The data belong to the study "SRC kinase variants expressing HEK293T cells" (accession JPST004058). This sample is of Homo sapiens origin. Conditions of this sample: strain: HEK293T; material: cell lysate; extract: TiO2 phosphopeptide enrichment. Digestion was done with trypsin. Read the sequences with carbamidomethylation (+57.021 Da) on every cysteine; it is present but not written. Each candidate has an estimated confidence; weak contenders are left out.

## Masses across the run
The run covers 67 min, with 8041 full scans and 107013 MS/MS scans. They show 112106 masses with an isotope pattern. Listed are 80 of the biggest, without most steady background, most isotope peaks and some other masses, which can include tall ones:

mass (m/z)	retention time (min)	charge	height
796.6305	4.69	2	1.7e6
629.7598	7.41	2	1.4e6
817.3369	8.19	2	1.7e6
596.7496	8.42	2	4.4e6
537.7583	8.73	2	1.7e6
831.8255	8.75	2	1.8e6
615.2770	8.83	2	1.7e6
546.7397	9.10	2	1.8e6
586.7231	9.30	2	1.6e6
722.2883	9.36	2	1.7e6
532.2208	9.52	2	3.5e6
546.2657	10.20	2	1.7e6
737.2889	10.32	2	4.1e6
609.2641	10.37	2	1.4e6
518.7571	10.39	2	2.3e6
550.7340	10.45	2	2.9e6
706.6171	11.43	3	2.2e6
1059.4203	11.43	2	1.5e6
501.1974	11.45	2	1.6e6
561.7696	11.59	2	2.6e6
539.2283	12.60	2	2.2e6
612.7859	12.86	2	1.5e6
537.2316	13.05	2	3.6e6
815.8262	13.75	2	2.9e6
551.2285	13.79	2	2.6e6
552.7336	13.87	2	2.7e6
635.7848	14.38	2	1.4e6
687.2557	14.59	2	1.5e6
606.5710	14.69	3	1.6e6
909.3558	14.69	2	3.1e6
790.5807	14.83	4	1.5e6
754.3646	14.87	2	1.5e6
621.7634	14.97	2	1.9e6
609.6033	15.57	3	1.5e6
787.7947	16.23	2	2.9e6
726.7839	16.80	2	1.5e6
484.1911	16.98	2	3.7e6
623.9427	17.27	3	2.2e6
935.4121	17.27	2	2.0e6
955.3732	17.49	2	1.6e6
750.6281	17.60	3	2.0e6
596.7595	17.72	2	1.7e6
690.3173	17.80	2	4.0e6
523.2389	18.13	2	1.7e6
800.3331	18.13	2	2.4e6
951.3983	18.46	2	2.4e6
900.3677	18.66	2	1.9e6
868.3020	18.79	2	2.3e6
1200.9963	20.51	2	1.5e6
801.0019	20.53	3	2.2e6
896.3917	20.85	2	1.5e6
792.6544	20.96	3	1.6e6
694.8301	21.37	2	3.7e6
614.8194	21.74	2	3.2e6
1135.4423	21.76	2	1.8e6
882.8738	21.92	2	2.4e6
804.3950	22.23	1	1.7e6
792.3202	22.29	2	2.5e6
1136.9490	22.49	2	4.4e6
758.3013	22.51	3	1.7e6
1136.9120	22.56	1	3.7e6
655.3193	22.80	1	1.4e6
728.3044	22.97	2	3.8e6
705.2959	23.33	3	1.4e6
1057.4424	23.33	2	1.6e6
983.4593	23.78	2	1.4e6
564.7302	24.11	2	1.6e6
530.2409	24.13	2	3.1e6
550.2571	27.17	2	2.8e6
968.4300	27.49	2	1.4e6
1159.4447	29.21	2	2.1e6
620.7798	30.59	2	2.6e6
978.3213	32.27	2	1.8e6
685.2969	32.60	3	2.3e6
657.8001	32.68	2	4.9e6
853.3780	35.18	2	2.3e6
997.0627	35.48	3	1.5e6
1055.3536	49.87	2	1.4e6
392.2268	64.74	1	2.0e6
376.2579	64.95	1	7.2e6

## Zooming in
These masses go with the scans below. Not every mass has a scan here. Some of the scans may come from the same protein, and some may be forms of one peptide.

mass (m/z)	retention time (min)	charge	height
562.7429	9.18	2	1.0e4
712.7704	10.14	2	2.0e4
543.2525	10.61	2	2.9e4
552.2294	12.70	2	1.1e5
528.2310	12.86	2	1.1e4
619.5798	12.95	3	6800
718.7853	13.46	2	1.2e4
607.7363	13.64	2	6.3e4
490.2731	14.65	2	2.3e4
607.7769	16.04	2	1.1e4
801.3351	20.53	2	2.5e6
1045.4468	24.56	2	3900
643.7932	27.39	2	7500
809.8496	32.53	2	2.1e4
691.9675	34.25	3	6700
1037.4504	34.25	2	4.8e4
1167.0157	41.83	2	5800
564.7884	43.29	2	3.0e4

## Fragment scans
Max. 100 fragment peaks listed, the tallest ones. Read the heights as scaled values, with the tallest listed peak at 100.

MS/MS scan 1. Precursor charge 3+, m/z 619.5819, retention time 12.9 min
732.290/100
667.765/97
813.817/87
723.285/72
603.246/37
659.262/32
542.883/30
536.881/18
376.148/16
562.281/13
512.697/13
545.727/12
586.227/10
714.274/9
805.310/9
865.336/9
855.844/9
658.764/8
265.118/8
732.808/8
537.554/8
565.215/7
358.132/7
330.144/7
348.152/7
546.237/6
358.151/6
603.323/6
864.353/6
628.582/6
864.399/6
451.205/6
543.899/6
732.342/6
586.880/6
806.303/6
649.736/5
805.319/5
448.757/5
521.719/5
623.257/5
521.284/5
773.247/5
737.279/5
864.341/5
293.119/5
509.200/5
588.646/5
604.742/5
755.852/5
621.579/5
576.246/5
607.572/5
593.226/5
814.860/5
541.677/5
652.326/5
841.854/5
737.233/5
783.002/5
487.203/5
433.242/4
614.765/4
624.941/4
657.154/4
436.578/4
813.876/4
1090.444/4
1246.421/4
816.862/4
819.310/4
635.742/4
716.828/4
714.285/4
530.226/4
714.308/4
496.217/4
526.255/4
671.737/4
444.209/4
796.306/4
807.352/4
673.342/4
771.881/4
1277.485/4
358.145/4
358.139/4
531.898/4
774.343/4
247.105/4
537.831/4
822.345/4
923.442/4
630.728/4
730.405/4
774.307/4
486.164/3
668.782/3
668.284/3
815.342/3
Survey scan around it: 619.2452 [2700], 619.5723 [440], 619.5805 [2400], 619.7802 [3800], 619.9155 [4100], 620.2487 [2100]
What each peak is:
m/z 247.105: int. TY-H2O
m/z 265.118: int. TY
m/z 376.148: b3-H2O
m/z 433.242: y4
m/z 542.883: y12+++
m/z 545.727: y8++
m/z 562.281: y5
m/z 603.246: y9++
m/z 658.764: y10-H2O++
m/z 667.765: y10++
m/z 723.285: y11-H2O++
m/z 732.290: y11++
m/z 805.310: y6
m/z 813.817: y12++
m/z 864.341: y13++
m/z 1090.444: y8
Candidates, best first:
* ETYEEDREY(+79.97)ESQAK (prob. 99%)
Source protein: Heterogeneous nuclear ribonucleoprotein L-like (HNRNPLL, Q8WVV9)

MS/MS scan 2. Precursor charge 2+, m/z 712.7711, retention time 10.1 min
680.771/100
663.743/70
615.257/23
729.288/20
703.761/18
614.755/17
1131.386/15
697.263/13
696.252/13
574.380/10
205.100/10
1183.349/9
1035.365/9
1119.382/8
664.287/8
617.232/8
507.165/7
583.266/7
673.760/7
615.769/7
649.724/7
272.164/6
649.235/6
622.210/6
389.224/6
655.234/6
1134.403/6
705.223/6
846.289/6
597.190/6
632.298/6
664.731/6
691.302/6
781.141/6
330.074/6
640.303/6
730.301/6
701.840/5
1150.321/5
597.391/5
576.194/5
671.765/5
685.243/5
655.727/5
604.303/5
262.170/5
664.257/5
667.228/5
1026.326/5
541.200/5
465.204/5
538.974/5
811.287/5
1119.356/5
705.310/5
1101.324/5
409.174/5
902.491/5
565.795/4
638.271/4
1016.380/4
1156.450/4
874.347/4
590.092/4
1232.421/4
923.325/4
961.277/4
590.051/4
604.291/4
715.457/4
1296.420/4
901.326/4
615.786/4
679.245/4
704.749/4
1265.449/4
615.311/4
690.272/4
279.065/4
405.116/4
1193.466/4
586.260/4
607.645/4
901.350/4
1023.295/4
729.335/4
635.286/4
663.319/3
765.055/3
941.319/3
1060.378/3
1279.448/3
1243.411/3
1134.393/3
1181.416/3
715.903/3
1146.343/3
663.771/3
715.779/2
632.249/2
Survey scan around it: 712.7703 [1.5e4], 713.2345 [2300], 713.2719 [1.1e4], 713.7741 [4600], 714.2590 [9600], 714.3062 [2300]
What each peak is:
m/z 409.174: y3
m/z 507.165: y4-NH3
m/z 622.210: y5-NH3
m/z 632.249: y6-CH4SO
m/z 663.771: prec-H3PO4++
m/z 680.771: prec-CH4SO++
m/z 696.252: y6
m/z 703.761: prec-H2O++
m/z 729.288: b5
m/z 811.287: y7
m/z 901.326: b7
m/z 1016.380: b8
m/z 1119.356: y9-CH4SO
m/z 1131.386: b9
m/z 1183.349: y9
m/z 1296.420: y10
Candidates, best first:
* KIY(+79.97)EDGDDDM(+15.99)K (prob. 99%)
Source protein: Calcyclin-binding protein (CACYBP, Q9HB71)

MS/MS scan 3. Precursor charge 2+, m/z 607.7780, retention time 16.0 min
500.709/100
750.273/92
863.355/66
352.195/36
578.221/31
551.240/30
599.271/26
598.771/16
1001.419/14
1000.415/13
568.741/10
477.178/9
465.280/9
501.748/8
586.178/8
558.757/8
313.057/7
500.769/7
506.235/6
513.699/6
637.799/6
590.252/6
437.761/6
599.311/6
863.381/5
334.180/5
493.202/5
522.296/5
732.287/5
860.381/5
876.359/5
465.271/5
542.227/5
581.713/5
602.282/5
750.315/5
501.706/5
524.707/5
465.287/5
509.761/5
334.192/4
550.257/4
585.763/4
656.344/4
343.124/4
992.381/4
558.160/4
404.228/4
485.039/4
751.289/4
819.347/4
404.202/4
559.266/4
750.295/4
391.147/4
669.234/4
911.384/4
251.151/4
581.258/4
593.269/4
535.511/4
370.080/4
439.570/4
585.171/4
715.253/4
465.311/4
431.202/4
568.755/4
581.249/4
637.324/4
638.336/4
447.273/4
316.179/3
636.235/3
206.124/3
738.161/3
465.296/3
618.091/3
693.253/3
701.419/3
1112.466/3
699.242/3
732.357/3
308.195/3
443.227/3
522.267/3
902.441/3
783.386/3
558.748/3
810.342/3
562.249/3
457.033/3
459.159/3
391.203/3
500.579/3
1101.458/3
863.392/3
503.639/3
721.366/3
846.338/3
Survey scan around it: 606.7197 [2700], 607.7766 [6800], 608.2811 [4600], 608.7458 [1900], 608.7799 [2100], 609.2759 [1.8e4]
What each peak is:
m/z 251.151: int. HI
m/z 334.192: b3-H2O
m/z 352.195: b3
m/z 404.202: b8-H2O++
m/z 447.273: b4-H2O
m/z 459.159: y3-H2O
m/z 465.280: b4
m/z 477.178: y3
m/z 500.709: y8++
m/z 522.296: b5
m/z 542.227: y9-H2O++
m/z 551.240: y9++
m/z 578.221: y4
m/z 598.771: prec-H2O++
m/z 599.271: prec-NH3++
m/z 637.324: b6
m/z 693.253: y5
m/z 750.273: y6
m/z 846.338: y7-NH3
m/z 863.355: y7
m/z 1000.415: y8
m/z 1001.419: y8 isotope
m/z 1101.458: y9
Candidates, best first:
* ITHIGDTSY(+79.97)K (prob. 99%)
Source protein: Zinc finger protein 430 (ZNF430, Q9H8G1)

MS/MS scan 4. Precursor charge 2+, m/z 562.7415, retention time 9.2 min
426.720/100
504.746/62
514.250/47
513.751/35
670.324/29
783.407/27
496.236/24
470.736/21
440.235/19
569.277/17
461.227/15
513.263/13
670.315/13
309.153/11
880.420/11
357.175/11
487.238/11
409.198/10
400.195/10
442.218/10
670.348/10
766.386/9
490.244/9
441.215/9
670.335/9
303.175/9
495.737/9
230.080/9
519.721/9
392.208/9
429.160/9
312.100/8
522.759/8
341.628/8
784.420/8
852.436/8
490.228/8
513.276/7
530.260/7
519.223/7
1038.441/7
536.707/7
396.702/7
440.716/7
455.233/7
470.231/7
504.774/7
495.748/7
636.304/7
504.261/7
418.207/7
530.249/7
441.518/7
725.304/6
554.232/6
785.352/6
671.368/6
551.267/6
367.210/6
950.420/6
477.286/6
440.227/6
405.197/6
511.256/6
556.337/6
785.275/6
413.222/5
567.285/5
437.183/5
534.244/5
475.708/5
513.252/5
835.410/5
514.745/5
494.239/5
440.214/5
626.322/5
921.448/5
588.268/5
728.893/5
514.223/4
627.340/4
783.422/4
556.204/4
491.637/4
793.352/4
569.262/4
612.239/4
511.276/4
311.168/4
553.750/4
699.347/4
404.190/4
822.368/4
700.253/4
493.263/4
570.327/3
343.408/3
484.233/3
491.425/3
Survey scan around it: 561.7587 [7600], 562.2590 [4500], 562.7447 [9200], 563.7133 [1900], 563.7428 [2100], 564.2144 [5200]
What each peak is:
m/z 303.175: y2
m/z 357.175: b4-H3PO4
m/z 392.208: y6++
m/z 426.720: y7-H3PO4++
m/z 440.235: y3
m/z 470.231: y8-H3PO4++
m/z 475.708: y7++
m/z 513.751: prec-H3PO4++
m/z 519.223: y8++
m/z 519.721: y8++ isotope
m/z 551.267: y4-H2O
m/z 554.232: prec-NH3++
m/z 556.204: b5
m/z 569.277: y4
m/z 670.324: y5
m/z 766.386: y6-NH3
m/z 783.407: y6
m/z 852.436: y7-H3PO4
Candidates, best first:
* SSS(+79.97)LTEHQR (prob. 99%)
Source protein: Zinc finger protein 391 (ZNF391, Q9UJN7)

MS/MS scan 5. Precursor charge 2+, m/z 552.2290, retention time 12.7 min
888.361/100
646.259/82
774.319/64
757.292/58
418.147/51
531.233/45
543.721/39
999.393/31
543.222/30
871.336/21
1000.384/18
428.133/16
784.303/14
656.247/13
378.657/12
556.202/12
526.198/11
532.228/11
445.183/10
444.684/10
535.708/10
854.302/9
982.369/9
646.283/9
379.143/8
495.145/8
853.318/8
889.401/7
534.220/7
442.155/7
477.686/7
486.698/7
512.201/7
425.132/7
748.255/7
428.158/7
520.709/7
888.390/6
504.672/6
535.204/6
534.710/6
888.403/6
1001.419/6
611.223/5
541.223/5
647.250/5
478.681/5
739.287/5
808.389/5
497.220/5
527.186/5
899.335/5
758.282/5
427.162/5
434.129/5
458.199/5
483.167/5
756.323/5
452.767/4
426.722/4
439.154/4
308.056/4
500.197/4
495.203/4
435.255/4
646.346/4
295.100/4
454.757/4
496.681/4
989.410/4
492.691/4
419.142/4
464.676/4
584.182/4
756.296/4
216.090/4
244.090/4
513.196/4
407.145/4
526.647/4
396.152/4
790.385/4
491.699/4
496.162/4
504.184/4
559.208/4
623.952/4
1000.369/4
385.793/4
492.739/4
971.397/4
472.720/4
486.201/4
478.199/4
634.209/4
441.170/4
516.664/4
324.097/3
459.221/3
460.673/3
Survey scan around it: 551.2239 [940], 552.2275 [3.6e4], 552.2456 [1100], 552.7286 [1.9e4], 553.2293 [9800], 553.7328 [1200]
What each peak is:
m/z 378.657: y5-H2O++
m/z 418.147: y2
m/z 441.170: b4-NH3
m/z 444.684: y6++
m/z 445.183: y6++ isotope
m/z 458.199: b4
m/z 486.201: y7-H2O++
m/z 486.698: y7-NH3++
m/z 495.203: y7++
m/z 531.233: y3
m/z 543.222: prec-H2O++
m/z 543.721: prec-NH3++
m/z 556.202: b5-NH3
m/z 646.259: y4
m/z 757.292: y5-NH3
m/z 774.319: y5
m/z 871.336: y6-NH3
m/z 888.361: y6
m/z 971.397: y7-H2O
m/z 989.410: y7
Candidates, best first:
* NTNQDIY(+79.97)R (prob. 99%)
Source protein: Peptidyl-prolyl cis-trans isomerase-like 4 (PPIL4, Q8WUA2)

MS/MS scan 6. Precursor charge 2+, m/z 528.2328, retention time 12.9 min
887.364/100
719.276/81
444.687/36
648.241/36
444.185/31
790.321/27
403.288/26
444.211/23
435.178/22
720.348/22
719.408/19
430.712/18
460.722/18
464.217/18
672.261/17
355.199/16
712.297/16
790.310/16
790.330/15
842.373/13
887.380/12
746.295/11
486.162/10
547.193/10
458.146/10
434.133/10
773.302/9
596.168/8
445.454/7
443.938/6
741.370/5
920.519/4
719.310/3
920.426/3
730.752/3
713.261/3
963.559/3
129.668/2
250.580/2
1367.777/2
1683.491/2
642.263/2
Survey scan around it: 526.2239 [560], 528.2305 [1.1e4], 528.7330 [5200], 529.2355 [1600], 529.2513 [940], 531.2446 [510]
What each peak is:
m/z 435.178: y7-H2O++
m/z 444.185: y7++
m/z 547.193: y3
m/z 648.241: y4
m/z 719.276: y5
m/z 790.310: y6
m/z 887.364: y7
Candidates, best first:
* PAPAATY(+79.97)ER (prob. 99%)
Source protein: Ribonuclease P protein subunit p14 (RPP14, O95059)

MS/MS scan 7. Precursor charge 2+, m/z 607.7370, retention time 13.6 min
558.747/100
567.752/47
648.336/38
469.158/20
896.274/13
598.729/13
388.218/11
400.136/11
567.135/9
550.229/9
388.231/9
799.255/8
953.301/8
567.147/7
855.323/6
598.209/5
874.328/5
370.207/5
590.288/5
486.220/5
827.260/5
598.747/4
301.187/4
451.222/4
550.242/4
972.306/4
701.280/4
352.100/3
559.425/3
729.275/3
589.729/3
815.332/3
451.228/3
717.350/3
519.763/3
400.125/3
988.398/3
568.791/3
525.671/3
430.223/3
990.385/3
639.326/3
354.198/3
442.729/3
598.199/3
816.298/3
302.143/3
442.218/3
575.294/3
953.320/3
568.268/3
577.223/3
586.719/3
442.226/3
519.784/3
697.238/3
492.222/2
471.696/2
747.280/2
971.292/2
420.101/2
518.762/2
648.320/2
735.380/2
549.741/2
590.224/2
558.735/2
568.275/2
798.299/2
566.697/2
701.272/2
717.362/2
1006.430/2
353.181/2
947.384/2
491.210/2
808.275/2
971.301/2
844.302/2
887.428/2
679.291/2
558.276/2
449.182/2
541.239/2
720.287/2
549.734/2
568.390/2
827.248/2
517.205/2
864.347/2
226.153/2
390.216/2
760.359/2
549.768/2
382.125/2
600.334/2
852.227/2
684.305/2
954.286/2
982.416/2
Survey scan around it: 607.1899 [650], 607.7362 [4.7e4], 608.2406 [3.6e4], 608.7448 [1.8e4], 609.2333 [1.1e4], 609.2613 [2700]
What each peak is:
m/z 226.153: y2-H2O
m/z 301.187: y3
m/z 370.207: y4-H2O
m/z 382.125: b2-H2O
m/z 388.218: y4
m/z 400.136: b2
m/z 469.158: b3-H3PO4
m/z 486.220: y8++
m/z 525.671: b8-H2O++
m/z 558.747: prec-H3PO4++
m/z 567.135: b3
m/z 598.729: prec-H2O++
m/z 648.336: y6
m/z 717.362: y7-H3PO4
m/z 729.275: b5-H3PO4
m/z 798.299: y7-NH3
m/z 799.255: a5
m/z 815.332: y7
m/z 816.298: b6-H3PO4
m/z 827.248: b5
m/z 896.274: b6-H2O
m/z 953.301: b7-H2O
m/z 954.286: b7-NH3
m/z 971.301: b7
Candidates, best first:
* Y(+79.97)RS(+79.97)PYSGPK (prob. 99%)
Source protein: RNA-binding protein 39 (RBM39, Q14498)

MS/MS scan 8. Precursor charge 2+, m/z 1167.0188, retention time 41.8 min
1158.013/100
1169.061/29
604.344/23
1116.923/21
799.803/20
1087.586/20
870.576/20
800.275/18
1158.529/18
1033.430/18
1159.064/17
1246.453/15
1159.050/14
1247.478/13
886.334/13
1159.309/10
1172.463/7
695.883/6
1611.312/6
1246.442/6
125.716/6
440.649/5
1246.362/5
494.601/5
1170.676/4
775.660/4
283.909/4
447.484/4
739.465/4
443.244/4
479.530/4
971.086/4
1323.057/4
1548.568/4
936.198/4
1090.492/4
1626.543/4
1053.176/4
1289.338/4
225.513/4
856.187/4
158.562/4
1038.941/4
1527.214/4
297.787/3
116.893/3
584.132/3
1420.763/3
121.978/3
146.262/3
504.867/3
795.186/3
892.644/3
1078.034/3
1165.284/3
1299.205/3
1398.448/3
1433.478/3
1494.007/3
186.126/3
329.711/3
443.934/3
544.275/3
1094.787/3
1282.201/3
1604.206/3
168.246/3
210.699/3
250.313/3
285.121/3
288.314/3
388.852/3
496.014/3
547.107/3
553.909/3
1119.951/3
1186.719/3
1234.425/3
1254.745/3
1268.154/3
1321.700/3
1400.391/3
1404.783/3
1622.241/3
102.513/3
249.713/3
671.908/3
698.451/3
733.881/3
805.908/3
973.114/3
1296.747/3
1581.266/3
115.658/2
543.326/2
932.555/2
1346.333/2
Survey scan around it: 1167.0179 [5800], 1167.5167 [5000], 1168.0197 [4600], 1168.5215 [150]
What each peak is:
m/z 604.344: y5
m/z 799.803: b14-H2O++
m/z 800.275: b6
m/z 1087.586: y10
m/z 1158.013: prec-H2O++
m/z 1246.453: b10
Candidates, best first:
* EKPSY(+79.97)DTETDPSEGLMNVLK (prob. 55%)
* none of these (prob. 45%)
Source protein: Calcyclin-binding protein (CACYBP, Q9HB71), if the peptide is right

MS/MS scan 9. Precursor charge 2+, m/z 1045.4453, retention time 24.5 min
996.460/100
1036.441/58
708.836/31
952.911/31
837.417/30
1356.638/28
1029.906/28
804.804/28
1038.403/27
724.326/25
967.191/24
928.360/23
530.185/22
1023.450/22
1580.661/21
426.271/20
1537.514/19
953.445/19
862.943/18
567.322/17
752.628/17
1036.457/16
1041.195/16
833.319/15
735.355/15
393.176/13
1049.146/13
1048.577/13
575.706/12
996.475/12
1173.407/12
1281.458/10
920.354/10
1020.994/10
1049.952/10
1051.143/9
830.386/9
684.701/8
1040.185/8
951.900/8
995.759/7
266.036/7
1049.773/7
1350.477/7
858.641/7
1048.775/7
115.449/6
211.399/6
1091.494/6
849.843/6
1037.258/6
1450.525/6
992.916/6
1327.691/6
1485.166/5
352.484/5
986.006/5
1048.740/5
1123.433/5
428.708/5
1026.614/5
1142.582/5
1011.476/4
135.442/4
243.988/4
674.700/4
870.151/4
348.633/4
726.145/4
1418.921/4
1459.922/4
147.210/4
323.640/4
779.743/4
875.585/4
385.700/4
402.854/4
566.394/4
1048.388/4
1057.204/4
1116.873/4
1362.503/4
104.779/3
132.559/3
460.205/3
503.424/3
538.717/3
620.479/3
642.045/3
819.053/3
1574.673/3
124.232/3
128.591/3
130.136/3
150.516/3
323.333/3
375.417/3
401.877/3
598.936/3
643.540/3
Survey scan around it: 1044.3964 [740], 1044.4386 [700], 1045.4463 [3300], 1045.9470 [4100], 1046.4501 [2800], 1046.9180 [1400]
What each peak is:
m/z 426.271: y4-H3PO4
m/z 735.355: b8-H3PO4
m/z 833.319: b8
m/z 920.354: b9
m/z 953.445: y19-NH3++
m/z 996.460: prec-H3PO4++
m/z 1036.441: prec-H2O++
m/z 1356.638: y13
Candidates, best first:
* S(+79.97)TPSHGSVSSLNSTGSLS(+79.97)PK (prob. 40%)
* STPSHGS(+79.97)VSSLNSTGSLS(+79.97)PK (prob. 5%)
* none of these (prob. 55%)
Source protein: Epidermal growth factor receptor substrate 15-like 1 (EPS15L1, Q9UBC2), if the peptide is right

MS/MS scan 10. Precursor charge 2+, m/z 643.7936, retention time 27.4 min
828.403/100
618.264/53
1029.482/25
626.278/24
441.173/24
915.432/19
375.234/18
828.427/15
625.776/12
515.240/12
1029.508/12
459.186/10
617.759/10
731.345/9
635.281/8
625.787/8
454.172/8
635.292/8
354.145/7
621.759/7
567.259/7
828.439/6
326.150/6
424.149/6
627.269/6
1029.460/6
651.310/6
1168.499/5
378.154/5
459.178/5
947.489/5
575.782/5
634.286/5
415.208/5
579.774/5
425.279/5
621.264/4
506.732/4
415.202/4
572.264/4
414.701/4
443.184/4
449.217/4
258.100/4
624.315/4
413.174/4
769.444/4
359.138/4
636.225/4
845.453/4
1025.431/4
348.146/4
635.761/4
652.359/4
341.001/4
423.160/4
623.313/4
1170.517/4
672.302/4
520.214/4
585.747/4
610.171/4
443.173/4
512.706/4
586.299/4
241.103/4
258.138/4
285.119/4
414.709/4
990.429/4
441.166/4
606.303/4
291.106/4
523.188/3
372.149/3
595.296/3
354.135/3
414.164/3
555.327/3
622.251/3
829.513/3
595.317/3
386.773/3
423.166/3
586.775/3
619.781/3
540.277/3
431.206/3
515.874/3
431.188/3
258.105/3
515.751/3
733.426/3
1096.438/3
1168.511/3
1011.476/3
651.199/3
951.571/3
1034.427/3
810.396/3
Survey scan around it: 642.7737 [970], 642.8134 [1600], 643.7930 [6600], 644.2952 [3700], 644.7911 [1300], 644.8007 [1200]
What each peak is:
m/z 258.105: b2
m/z 354.145: b3-H2O
m/z 372.149: b3
m/z 375.234: y3
m/z 414.701: y6++
m/z 415.202: y6++ isotope
m/z 431.188: a4
m/z 441.173: b4-H2O
m/z 449.217: y7-H2O++
m/z 454.172: int. PIY(+79.97)
m/z 459.186: b4
m/z 506.732: y8-NH3++
m/z 515.240: y8++
m/z 567.259: int. PIY(+79.97)I
m/z 618.264: y4
m/z 635.281: prec-NH3++
m/z 651.310: b6-H2O
m/z 731.345: y5
m/z 810.396: y6-H2O
m/z 828.403: y6
m/z 915.432: y7
m/z 1011.476: y8-H2O
m/z 1025.431: b8
m/z 1029.482: y8
Candidates, best first:
* EQNSPIY(+79.97)ISR (prob. 99%)
Source protein: Protein lin-7 homolog A (LIN7A, O14910) (or a close relative)

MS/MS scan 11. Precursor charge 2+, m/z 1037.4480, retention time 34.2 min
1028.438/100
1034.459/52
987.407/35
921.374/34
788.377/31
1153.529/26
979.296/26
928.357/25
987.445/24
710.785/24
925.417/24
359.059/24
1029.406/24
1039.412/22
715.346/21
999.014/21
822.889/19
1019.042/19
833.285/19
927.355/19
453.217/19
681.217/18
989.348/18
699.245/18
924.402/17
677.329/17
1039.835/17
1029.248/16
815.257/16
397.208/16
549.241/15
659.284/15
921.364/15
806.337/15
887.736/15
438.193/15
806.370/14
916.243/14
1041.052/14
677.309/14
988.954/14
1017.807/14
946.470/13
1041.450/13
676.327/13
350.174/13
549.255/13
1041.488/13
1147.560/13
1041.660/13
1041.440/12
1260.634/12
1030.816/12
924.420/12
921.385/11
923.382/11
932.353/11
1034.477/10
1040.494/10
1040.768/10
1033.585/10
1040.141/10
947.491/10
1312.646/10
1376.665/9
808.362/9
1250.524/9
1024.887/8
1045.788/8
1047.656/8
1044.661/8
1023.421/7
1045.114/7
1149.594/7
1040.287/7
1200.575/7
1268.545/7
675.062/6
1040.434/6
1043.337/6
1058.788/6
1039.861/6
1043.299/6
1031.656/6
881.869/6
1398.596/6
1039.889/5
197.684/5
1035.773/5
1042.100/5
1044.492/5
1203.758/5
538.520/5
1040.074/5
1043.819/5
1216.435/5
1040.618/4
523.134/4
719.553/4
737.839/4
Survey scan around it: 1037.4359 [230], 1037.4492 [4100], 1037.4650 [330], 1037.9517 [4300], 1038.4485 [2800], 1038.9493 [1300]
What each peak is:
m/z 438.193: b4-H2O
m/z 549.255: y5
m/z 677.309: y6
m/z 681.217: b5-H2O
m/z 699.245: b5
m/z 806.337: y7
m/z 921.374: y8
m/z 924.420: y15++
m/z 927.355: b7
m/z 1023.421: b8-NH3
m/z 1028.438: prec-H2O++
m/z 1034.459: y9
m/z 1040.434: b8
m/z 1147.560: y10
m/z 1153.529: b9
m/z 1250.524: b10-H2O
m/z 1260.634: y11
m/z 1268.545: b10
Candidates, best first:
* (-17.03)-QDTKY(+79.97)DLILDEQAEDSK (prob. 99%)
Source protein: Peptidyl-prolyl cis-trans isomerase-like 4 (PPIL4, Q8WUA2)

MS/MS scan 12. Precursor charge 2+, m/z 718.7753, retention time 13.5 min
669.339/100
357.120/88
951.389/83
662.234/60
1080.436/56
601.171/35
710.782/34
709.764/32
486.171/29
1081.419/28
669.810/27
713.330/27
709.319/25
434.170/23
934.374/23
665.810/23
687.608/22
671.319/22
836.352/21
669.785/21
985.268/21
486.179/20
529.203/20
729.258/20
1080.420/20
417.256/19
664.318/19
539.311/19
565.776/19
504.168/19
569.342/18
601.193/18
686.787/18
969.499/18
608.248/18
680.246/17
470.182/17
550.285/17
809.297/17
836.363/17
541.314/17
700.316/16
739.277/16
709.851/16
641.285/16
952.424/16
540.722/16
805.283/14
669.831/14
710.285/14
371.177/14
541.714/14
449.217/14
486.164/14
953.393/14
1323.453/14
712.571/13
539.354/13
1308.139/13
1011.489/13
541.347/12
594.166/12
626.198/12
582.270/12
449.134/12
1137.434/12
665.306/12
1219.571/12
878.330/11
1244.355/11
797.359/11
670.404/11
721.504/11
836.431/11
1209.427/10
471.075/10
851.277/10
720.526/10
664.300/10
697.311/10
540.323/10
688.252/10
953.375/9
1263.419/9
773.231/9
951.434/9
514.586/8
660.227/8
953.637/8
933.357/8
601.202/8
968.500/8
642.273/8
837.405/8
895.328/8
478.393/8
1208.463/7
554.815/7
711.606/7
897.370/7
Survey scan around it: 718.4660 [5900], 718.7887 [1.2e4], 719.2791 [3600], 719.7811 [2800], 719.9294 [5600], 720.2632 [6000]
What each peak is:
m/z 357.120: b2
m/z 486.164: b3
m/z 540.722: y9++
m/z 601.193: b4
m/z 662.234: y10++
m/z 664.300: y5
m/z 669.785: prec-H3PO4++
m/z 709.764: prec-H2O++
m/z 773.231: b6
m/z 836.352: y7
m/z 933.357: y8-H2O
m/z 934.374: y8-NH3
m/z 951.389: y8
m/z 985.268: b8-H2O
m/z 1080.420: y9
m/z 1323.453: y10
Candidates, best first:
* IY(+79.97)EDGDDDMKR (prob. 99%)
Source protein: Calcyclin-binding protein (CACYBP, Q9HB71)

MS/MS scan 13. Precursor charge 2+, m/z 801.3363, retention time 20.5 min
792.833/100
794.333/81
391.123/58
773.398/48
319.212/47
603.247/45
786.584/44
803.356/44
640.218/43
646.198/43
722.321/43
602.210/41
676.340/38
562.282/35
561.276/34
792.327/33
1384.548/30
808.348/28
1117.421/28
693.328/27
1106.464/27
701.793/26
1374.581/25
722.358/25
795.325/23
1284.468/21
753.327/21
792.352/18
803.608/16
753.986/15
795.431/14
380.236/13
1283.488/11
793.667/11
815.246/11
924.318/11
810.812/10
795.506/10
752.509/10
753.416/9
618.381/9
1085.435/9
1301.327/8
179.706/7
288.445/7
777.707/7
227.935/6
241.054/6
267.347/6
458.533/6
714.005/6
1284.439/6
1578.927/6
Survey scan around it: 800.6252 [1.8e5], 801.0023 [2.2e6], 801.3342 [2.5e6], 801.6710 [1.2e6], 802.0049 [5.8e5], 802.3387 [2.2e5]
What each peak is:
m/z 562.282: y5
m/z 693.328: y6
m/z 701.793: y11++
m/z 792.327: prec-H2O++
m/z 792.833: prec-NH3++
m/z 794.333: b6
m/z 808.348: y7
m/z 1283.488: b10
m/z 1384.548: b11
Candidates, best first:
* AQTY(+79.97)HLDMNETAK (prob. 98%)
Source protein: Intraflagellar transport protein 57 homolog (IFT57, Q9NWB7)

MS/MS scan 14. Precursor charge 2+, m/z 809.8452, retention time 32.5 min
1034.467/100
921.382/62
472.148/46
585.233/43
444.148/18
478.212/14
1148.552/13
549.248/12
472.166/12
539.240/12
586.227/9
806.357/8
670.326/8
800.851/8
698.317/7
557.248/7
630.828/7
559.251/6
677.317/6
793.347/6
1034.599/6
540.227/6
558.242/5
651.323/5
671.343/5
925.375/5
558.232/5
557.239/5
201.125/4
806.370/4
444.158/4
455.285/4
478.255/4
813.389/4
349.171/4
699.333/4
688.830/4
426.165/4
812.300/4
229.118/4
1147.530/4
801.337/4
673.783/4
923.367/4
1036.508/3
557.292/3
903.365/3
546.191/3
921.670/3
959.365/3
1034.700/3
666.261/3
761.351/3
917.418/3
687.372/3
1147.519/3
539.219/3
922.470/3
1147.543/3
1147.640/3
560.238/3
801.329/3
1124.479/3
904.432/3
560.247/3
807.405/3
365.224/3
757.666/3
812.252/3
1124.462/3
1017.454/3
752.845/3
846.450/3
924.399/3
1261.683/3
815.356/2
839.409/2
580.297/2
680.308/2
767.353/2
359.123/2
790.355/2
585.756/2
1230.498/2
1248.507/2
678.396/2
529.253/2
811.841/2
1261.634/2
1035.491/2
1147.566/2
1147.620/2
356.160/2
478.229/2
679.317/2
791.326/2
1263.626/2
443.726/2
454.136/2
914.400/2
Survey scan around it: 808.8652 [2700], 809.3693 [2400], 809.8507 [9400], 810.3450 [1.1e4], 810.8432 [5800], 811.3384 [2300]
Against scan 11, the neutral mass is about 455.21 Da lighter. The peaks in common include that scan's y5, y6, y8, y9 and y10. Shifted by that mass: that scan's b7 to 472.148 (b3 here), b8 to 585.233 (b4 here), b9 to 698.317 (b5 here).
What each peak is:
m/z 201.125: int. DL-CO
m/z 229.118: int. DL
m/z 349.171: y3
m/z 444.158: a3
m/z 454.136: b3-H2O
m/z 455.285: int. DLIL
m/z 472.148: b3
m/z 478.212: y4
m/z 549.248: y5
m/z 557.239: a4
m/z 585.233: b4
m/z 630.828: y11++
m/z 670.326: a5
m/z 677.317: y6
m/z 679.317: y12-H2O++
m/z 680.308: b5-H2O
m/z 698.317: b5
m/z 800.851: prec-H2O++
m/z 801.337: prec-NH3++
m/z 806.357: y7
m/z 903.365: y8-H2O
m/z 921.382: y8
m/z 1017.454: y9-NH3
m/z 1034.467: y9
m/z 1124.462: b9-NH3
m/z 1147.543: y10
Candidates, best first:
* Y(+79.97)DLILDEQAEDSK (prob. 99%)
Source protein: Peptidyl-prolyl cis-trans isomerase-like 4 (PPIL4, Q8WUA2)

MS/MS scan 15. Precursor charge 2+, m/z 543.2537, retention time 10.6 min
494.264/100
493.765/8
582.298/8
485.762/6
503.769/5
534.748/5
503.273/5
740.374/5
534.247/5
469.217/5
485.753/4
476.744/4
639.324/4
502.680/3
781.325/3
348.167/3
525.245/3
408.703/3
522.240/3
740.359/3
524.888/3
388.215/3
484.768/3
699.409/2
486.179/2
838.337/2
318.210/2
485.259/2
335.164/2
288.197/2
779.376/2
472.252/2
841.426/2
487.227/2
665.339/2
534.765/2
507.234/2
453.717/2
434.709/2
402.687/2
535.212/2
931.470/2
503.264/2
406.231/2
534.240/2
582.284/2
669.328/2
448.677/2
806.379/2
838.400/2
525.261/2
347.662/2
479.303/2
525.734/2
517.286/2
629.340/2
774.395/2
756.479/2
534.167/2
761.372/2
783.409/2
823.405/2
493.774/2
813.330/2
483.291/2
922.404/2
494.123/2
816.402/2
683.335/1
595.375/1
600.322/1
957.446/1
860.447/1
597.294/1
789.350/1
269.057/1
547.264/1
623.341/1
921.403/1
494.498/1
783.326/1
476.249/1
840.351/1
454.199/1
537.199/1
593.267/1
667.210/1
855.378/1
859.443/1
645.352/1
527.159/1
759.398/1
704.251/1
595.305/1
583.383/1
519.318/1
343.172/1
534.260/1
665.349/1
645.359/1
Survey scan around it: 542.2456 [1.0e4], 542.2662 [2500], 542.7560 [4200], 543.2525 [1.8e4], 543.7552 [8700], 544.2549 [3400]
What each peak is:
m/z 343.172: b3
m/z 388.215: y4-H2O
m/z 406.231: y4
m/z 469.217: b5-H3PO4
m/z 494.264: prec-H3PO4++
m/z 519.318: y5
m/z 534.247: prec-H2O++
m/z 534.748: prec-NH3++
m/z 582.298: b6-H3PO4
m/z 645.359: y7-H3PO4
m/z 683.335: b7-H3PO4
m/z 740.374: b8-H3PO4
m/z 774.395: y8-H3PO4
m/z 781.325: b7
m/z 838.337: b8
m/z 841.426: b9-H3PO4
Candidates, best first:
* GREGS(+79.97)LTGTK (prob. 90%)
* GREGSLT(+79.97)GTK (prob. 10%)
Source protein: Brefeldin A-inhibited guanine nucleotide-exchange protein 1 (ARFGEF1, Q9Y6D6)

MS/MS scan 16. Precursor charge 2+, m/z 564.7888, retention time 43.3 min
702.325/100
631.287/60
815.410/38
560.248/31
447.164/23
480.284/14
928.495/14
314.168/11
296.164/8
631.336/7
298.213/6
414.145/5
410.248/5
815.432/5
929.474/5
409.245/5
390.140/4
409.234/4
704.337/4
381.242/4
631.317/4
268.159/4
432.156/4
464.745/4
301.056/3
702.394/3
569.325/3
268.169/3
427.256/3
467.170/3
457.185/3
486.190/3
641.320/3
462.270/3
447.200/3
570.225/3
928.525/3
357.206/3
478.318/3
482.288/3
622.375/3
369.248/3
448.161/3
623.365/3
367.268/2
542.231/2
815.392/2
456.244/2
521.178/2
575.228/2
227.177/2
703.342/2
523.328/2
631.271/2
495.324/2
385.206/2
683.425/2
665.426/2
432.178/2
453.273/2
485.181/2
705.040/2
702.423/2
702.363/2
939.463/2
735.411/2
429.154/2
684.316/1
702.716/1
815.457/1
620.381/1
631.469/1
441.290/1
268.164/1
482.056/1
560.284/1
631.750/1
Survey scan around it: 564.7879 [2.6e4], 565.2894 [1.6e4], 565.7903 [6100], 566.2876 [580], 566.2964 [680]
What each peak is:
m/z 227.177: int. LL
m/z 296.164: b3-H2O
m/z 298.213: int. ALL
m/z 301.056: int. GY(+79.97)
m/z 314.168: b3
m/z 369.248: int. ALLA
m/z 390.140: y2
m/z 409.245: b4-H2O
m/z 414.145: int. LGY(+79.97)
m/z 427.256: b4
m/z 429.154: y3-H2O
m/z 447.164: y3
m/z 456.244: y8-NH3++
m/z 464.745: y8++
m/z 480.284: b5-H2O
m/z 485.181: int. ALGY(+79.97)
m/z 560.248: y4
m/z 569.325: b6
m/z 631.287: y5
m/z 702.325: y6
m/z 815.410: y7
m/z 928.495: y8
Candidates, best first:
* EALLAALGY(+79.97)K (prob. 99%)
Source protein: Multiple myeloma tumor-associated protein 2 (MMTAG2, Q9BU76)

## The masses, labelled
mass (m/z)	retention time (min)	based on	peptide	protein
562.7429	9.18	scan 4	SSS(+79.97)LTEHQR	ZNF391
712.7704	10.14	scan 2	KIY(+79.97)EDGDDDM(+15.99)K	CACYBP
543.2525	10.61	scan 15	GREGS(+79.97)LTGTK (site uncertain)	ARFGEF1
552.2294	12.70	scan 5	NTNQDIY(+79.97)R	PPIL4
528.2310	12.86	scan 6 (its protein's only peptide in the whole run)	PAPAATY(+79.97)ER	RPP14 (rests on one peptide)
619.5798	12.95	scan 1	ETYEEDREY(+79.97)ESQAK	HNRNPLL
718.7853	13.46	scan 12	IY(+79.97)EDGDDDMKR	CACYBP
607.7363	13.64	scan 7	Y(+79.97)RS(+79.97)PYSGPK	RBM39
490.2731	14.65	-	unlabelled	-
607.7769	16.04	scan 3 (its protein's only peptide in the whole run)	ITHIGDTSY(+79.97)K	ZNF430 (rests on one peptide)
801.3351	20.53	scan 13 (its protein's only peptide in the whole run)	AQTY(+79.97)HLDMNETAK	IFT57 (rests on one peptide)
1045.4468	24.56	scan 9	S(+79.97)TPSHGSVSSLNSTGSLS(+79.97)PK (only a guess)	EPS15L1, if the peptide is right
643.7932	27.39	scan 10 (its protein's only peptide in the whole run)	EQNSPIY(+79.97)ISR	LIN7A (or a close relative) (rests on one peptide)
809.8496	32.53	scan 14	Y(+79.97)DLILDEQAEDSK	PPIL4
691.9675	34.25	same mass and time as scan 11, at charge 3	(-17.03)-QDTKY(+79.97)DLILDEQAEDSK	PPIL4
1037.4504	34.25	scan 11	(-17.03)-QDTKY(+79.97)DLILDEQAEDSK	PPIL4
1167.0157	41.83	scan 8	EKPSY(+79.97)DTETDPSEGLMNVLK (uncertain)	CACYBP, if the peptide is right
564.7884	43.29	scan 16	EALLAALGY(+79.97)K	MMTAG2

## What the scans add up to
- Scans 2 and 12: 2 peptides of Calcyclin-binding protein (CACYBP, Q9HB71). These scans cover residues 197-208 of its 228 residues. Scan 8 may belong here too.
- Scans 5, 11 and 14: 3 peptides of Peptidyl-prolyl cis-trans isomerase-like 4 (PPIL4, Q8WUA2). These scans cover residues 359-375 and 406-413 of its 492 residues.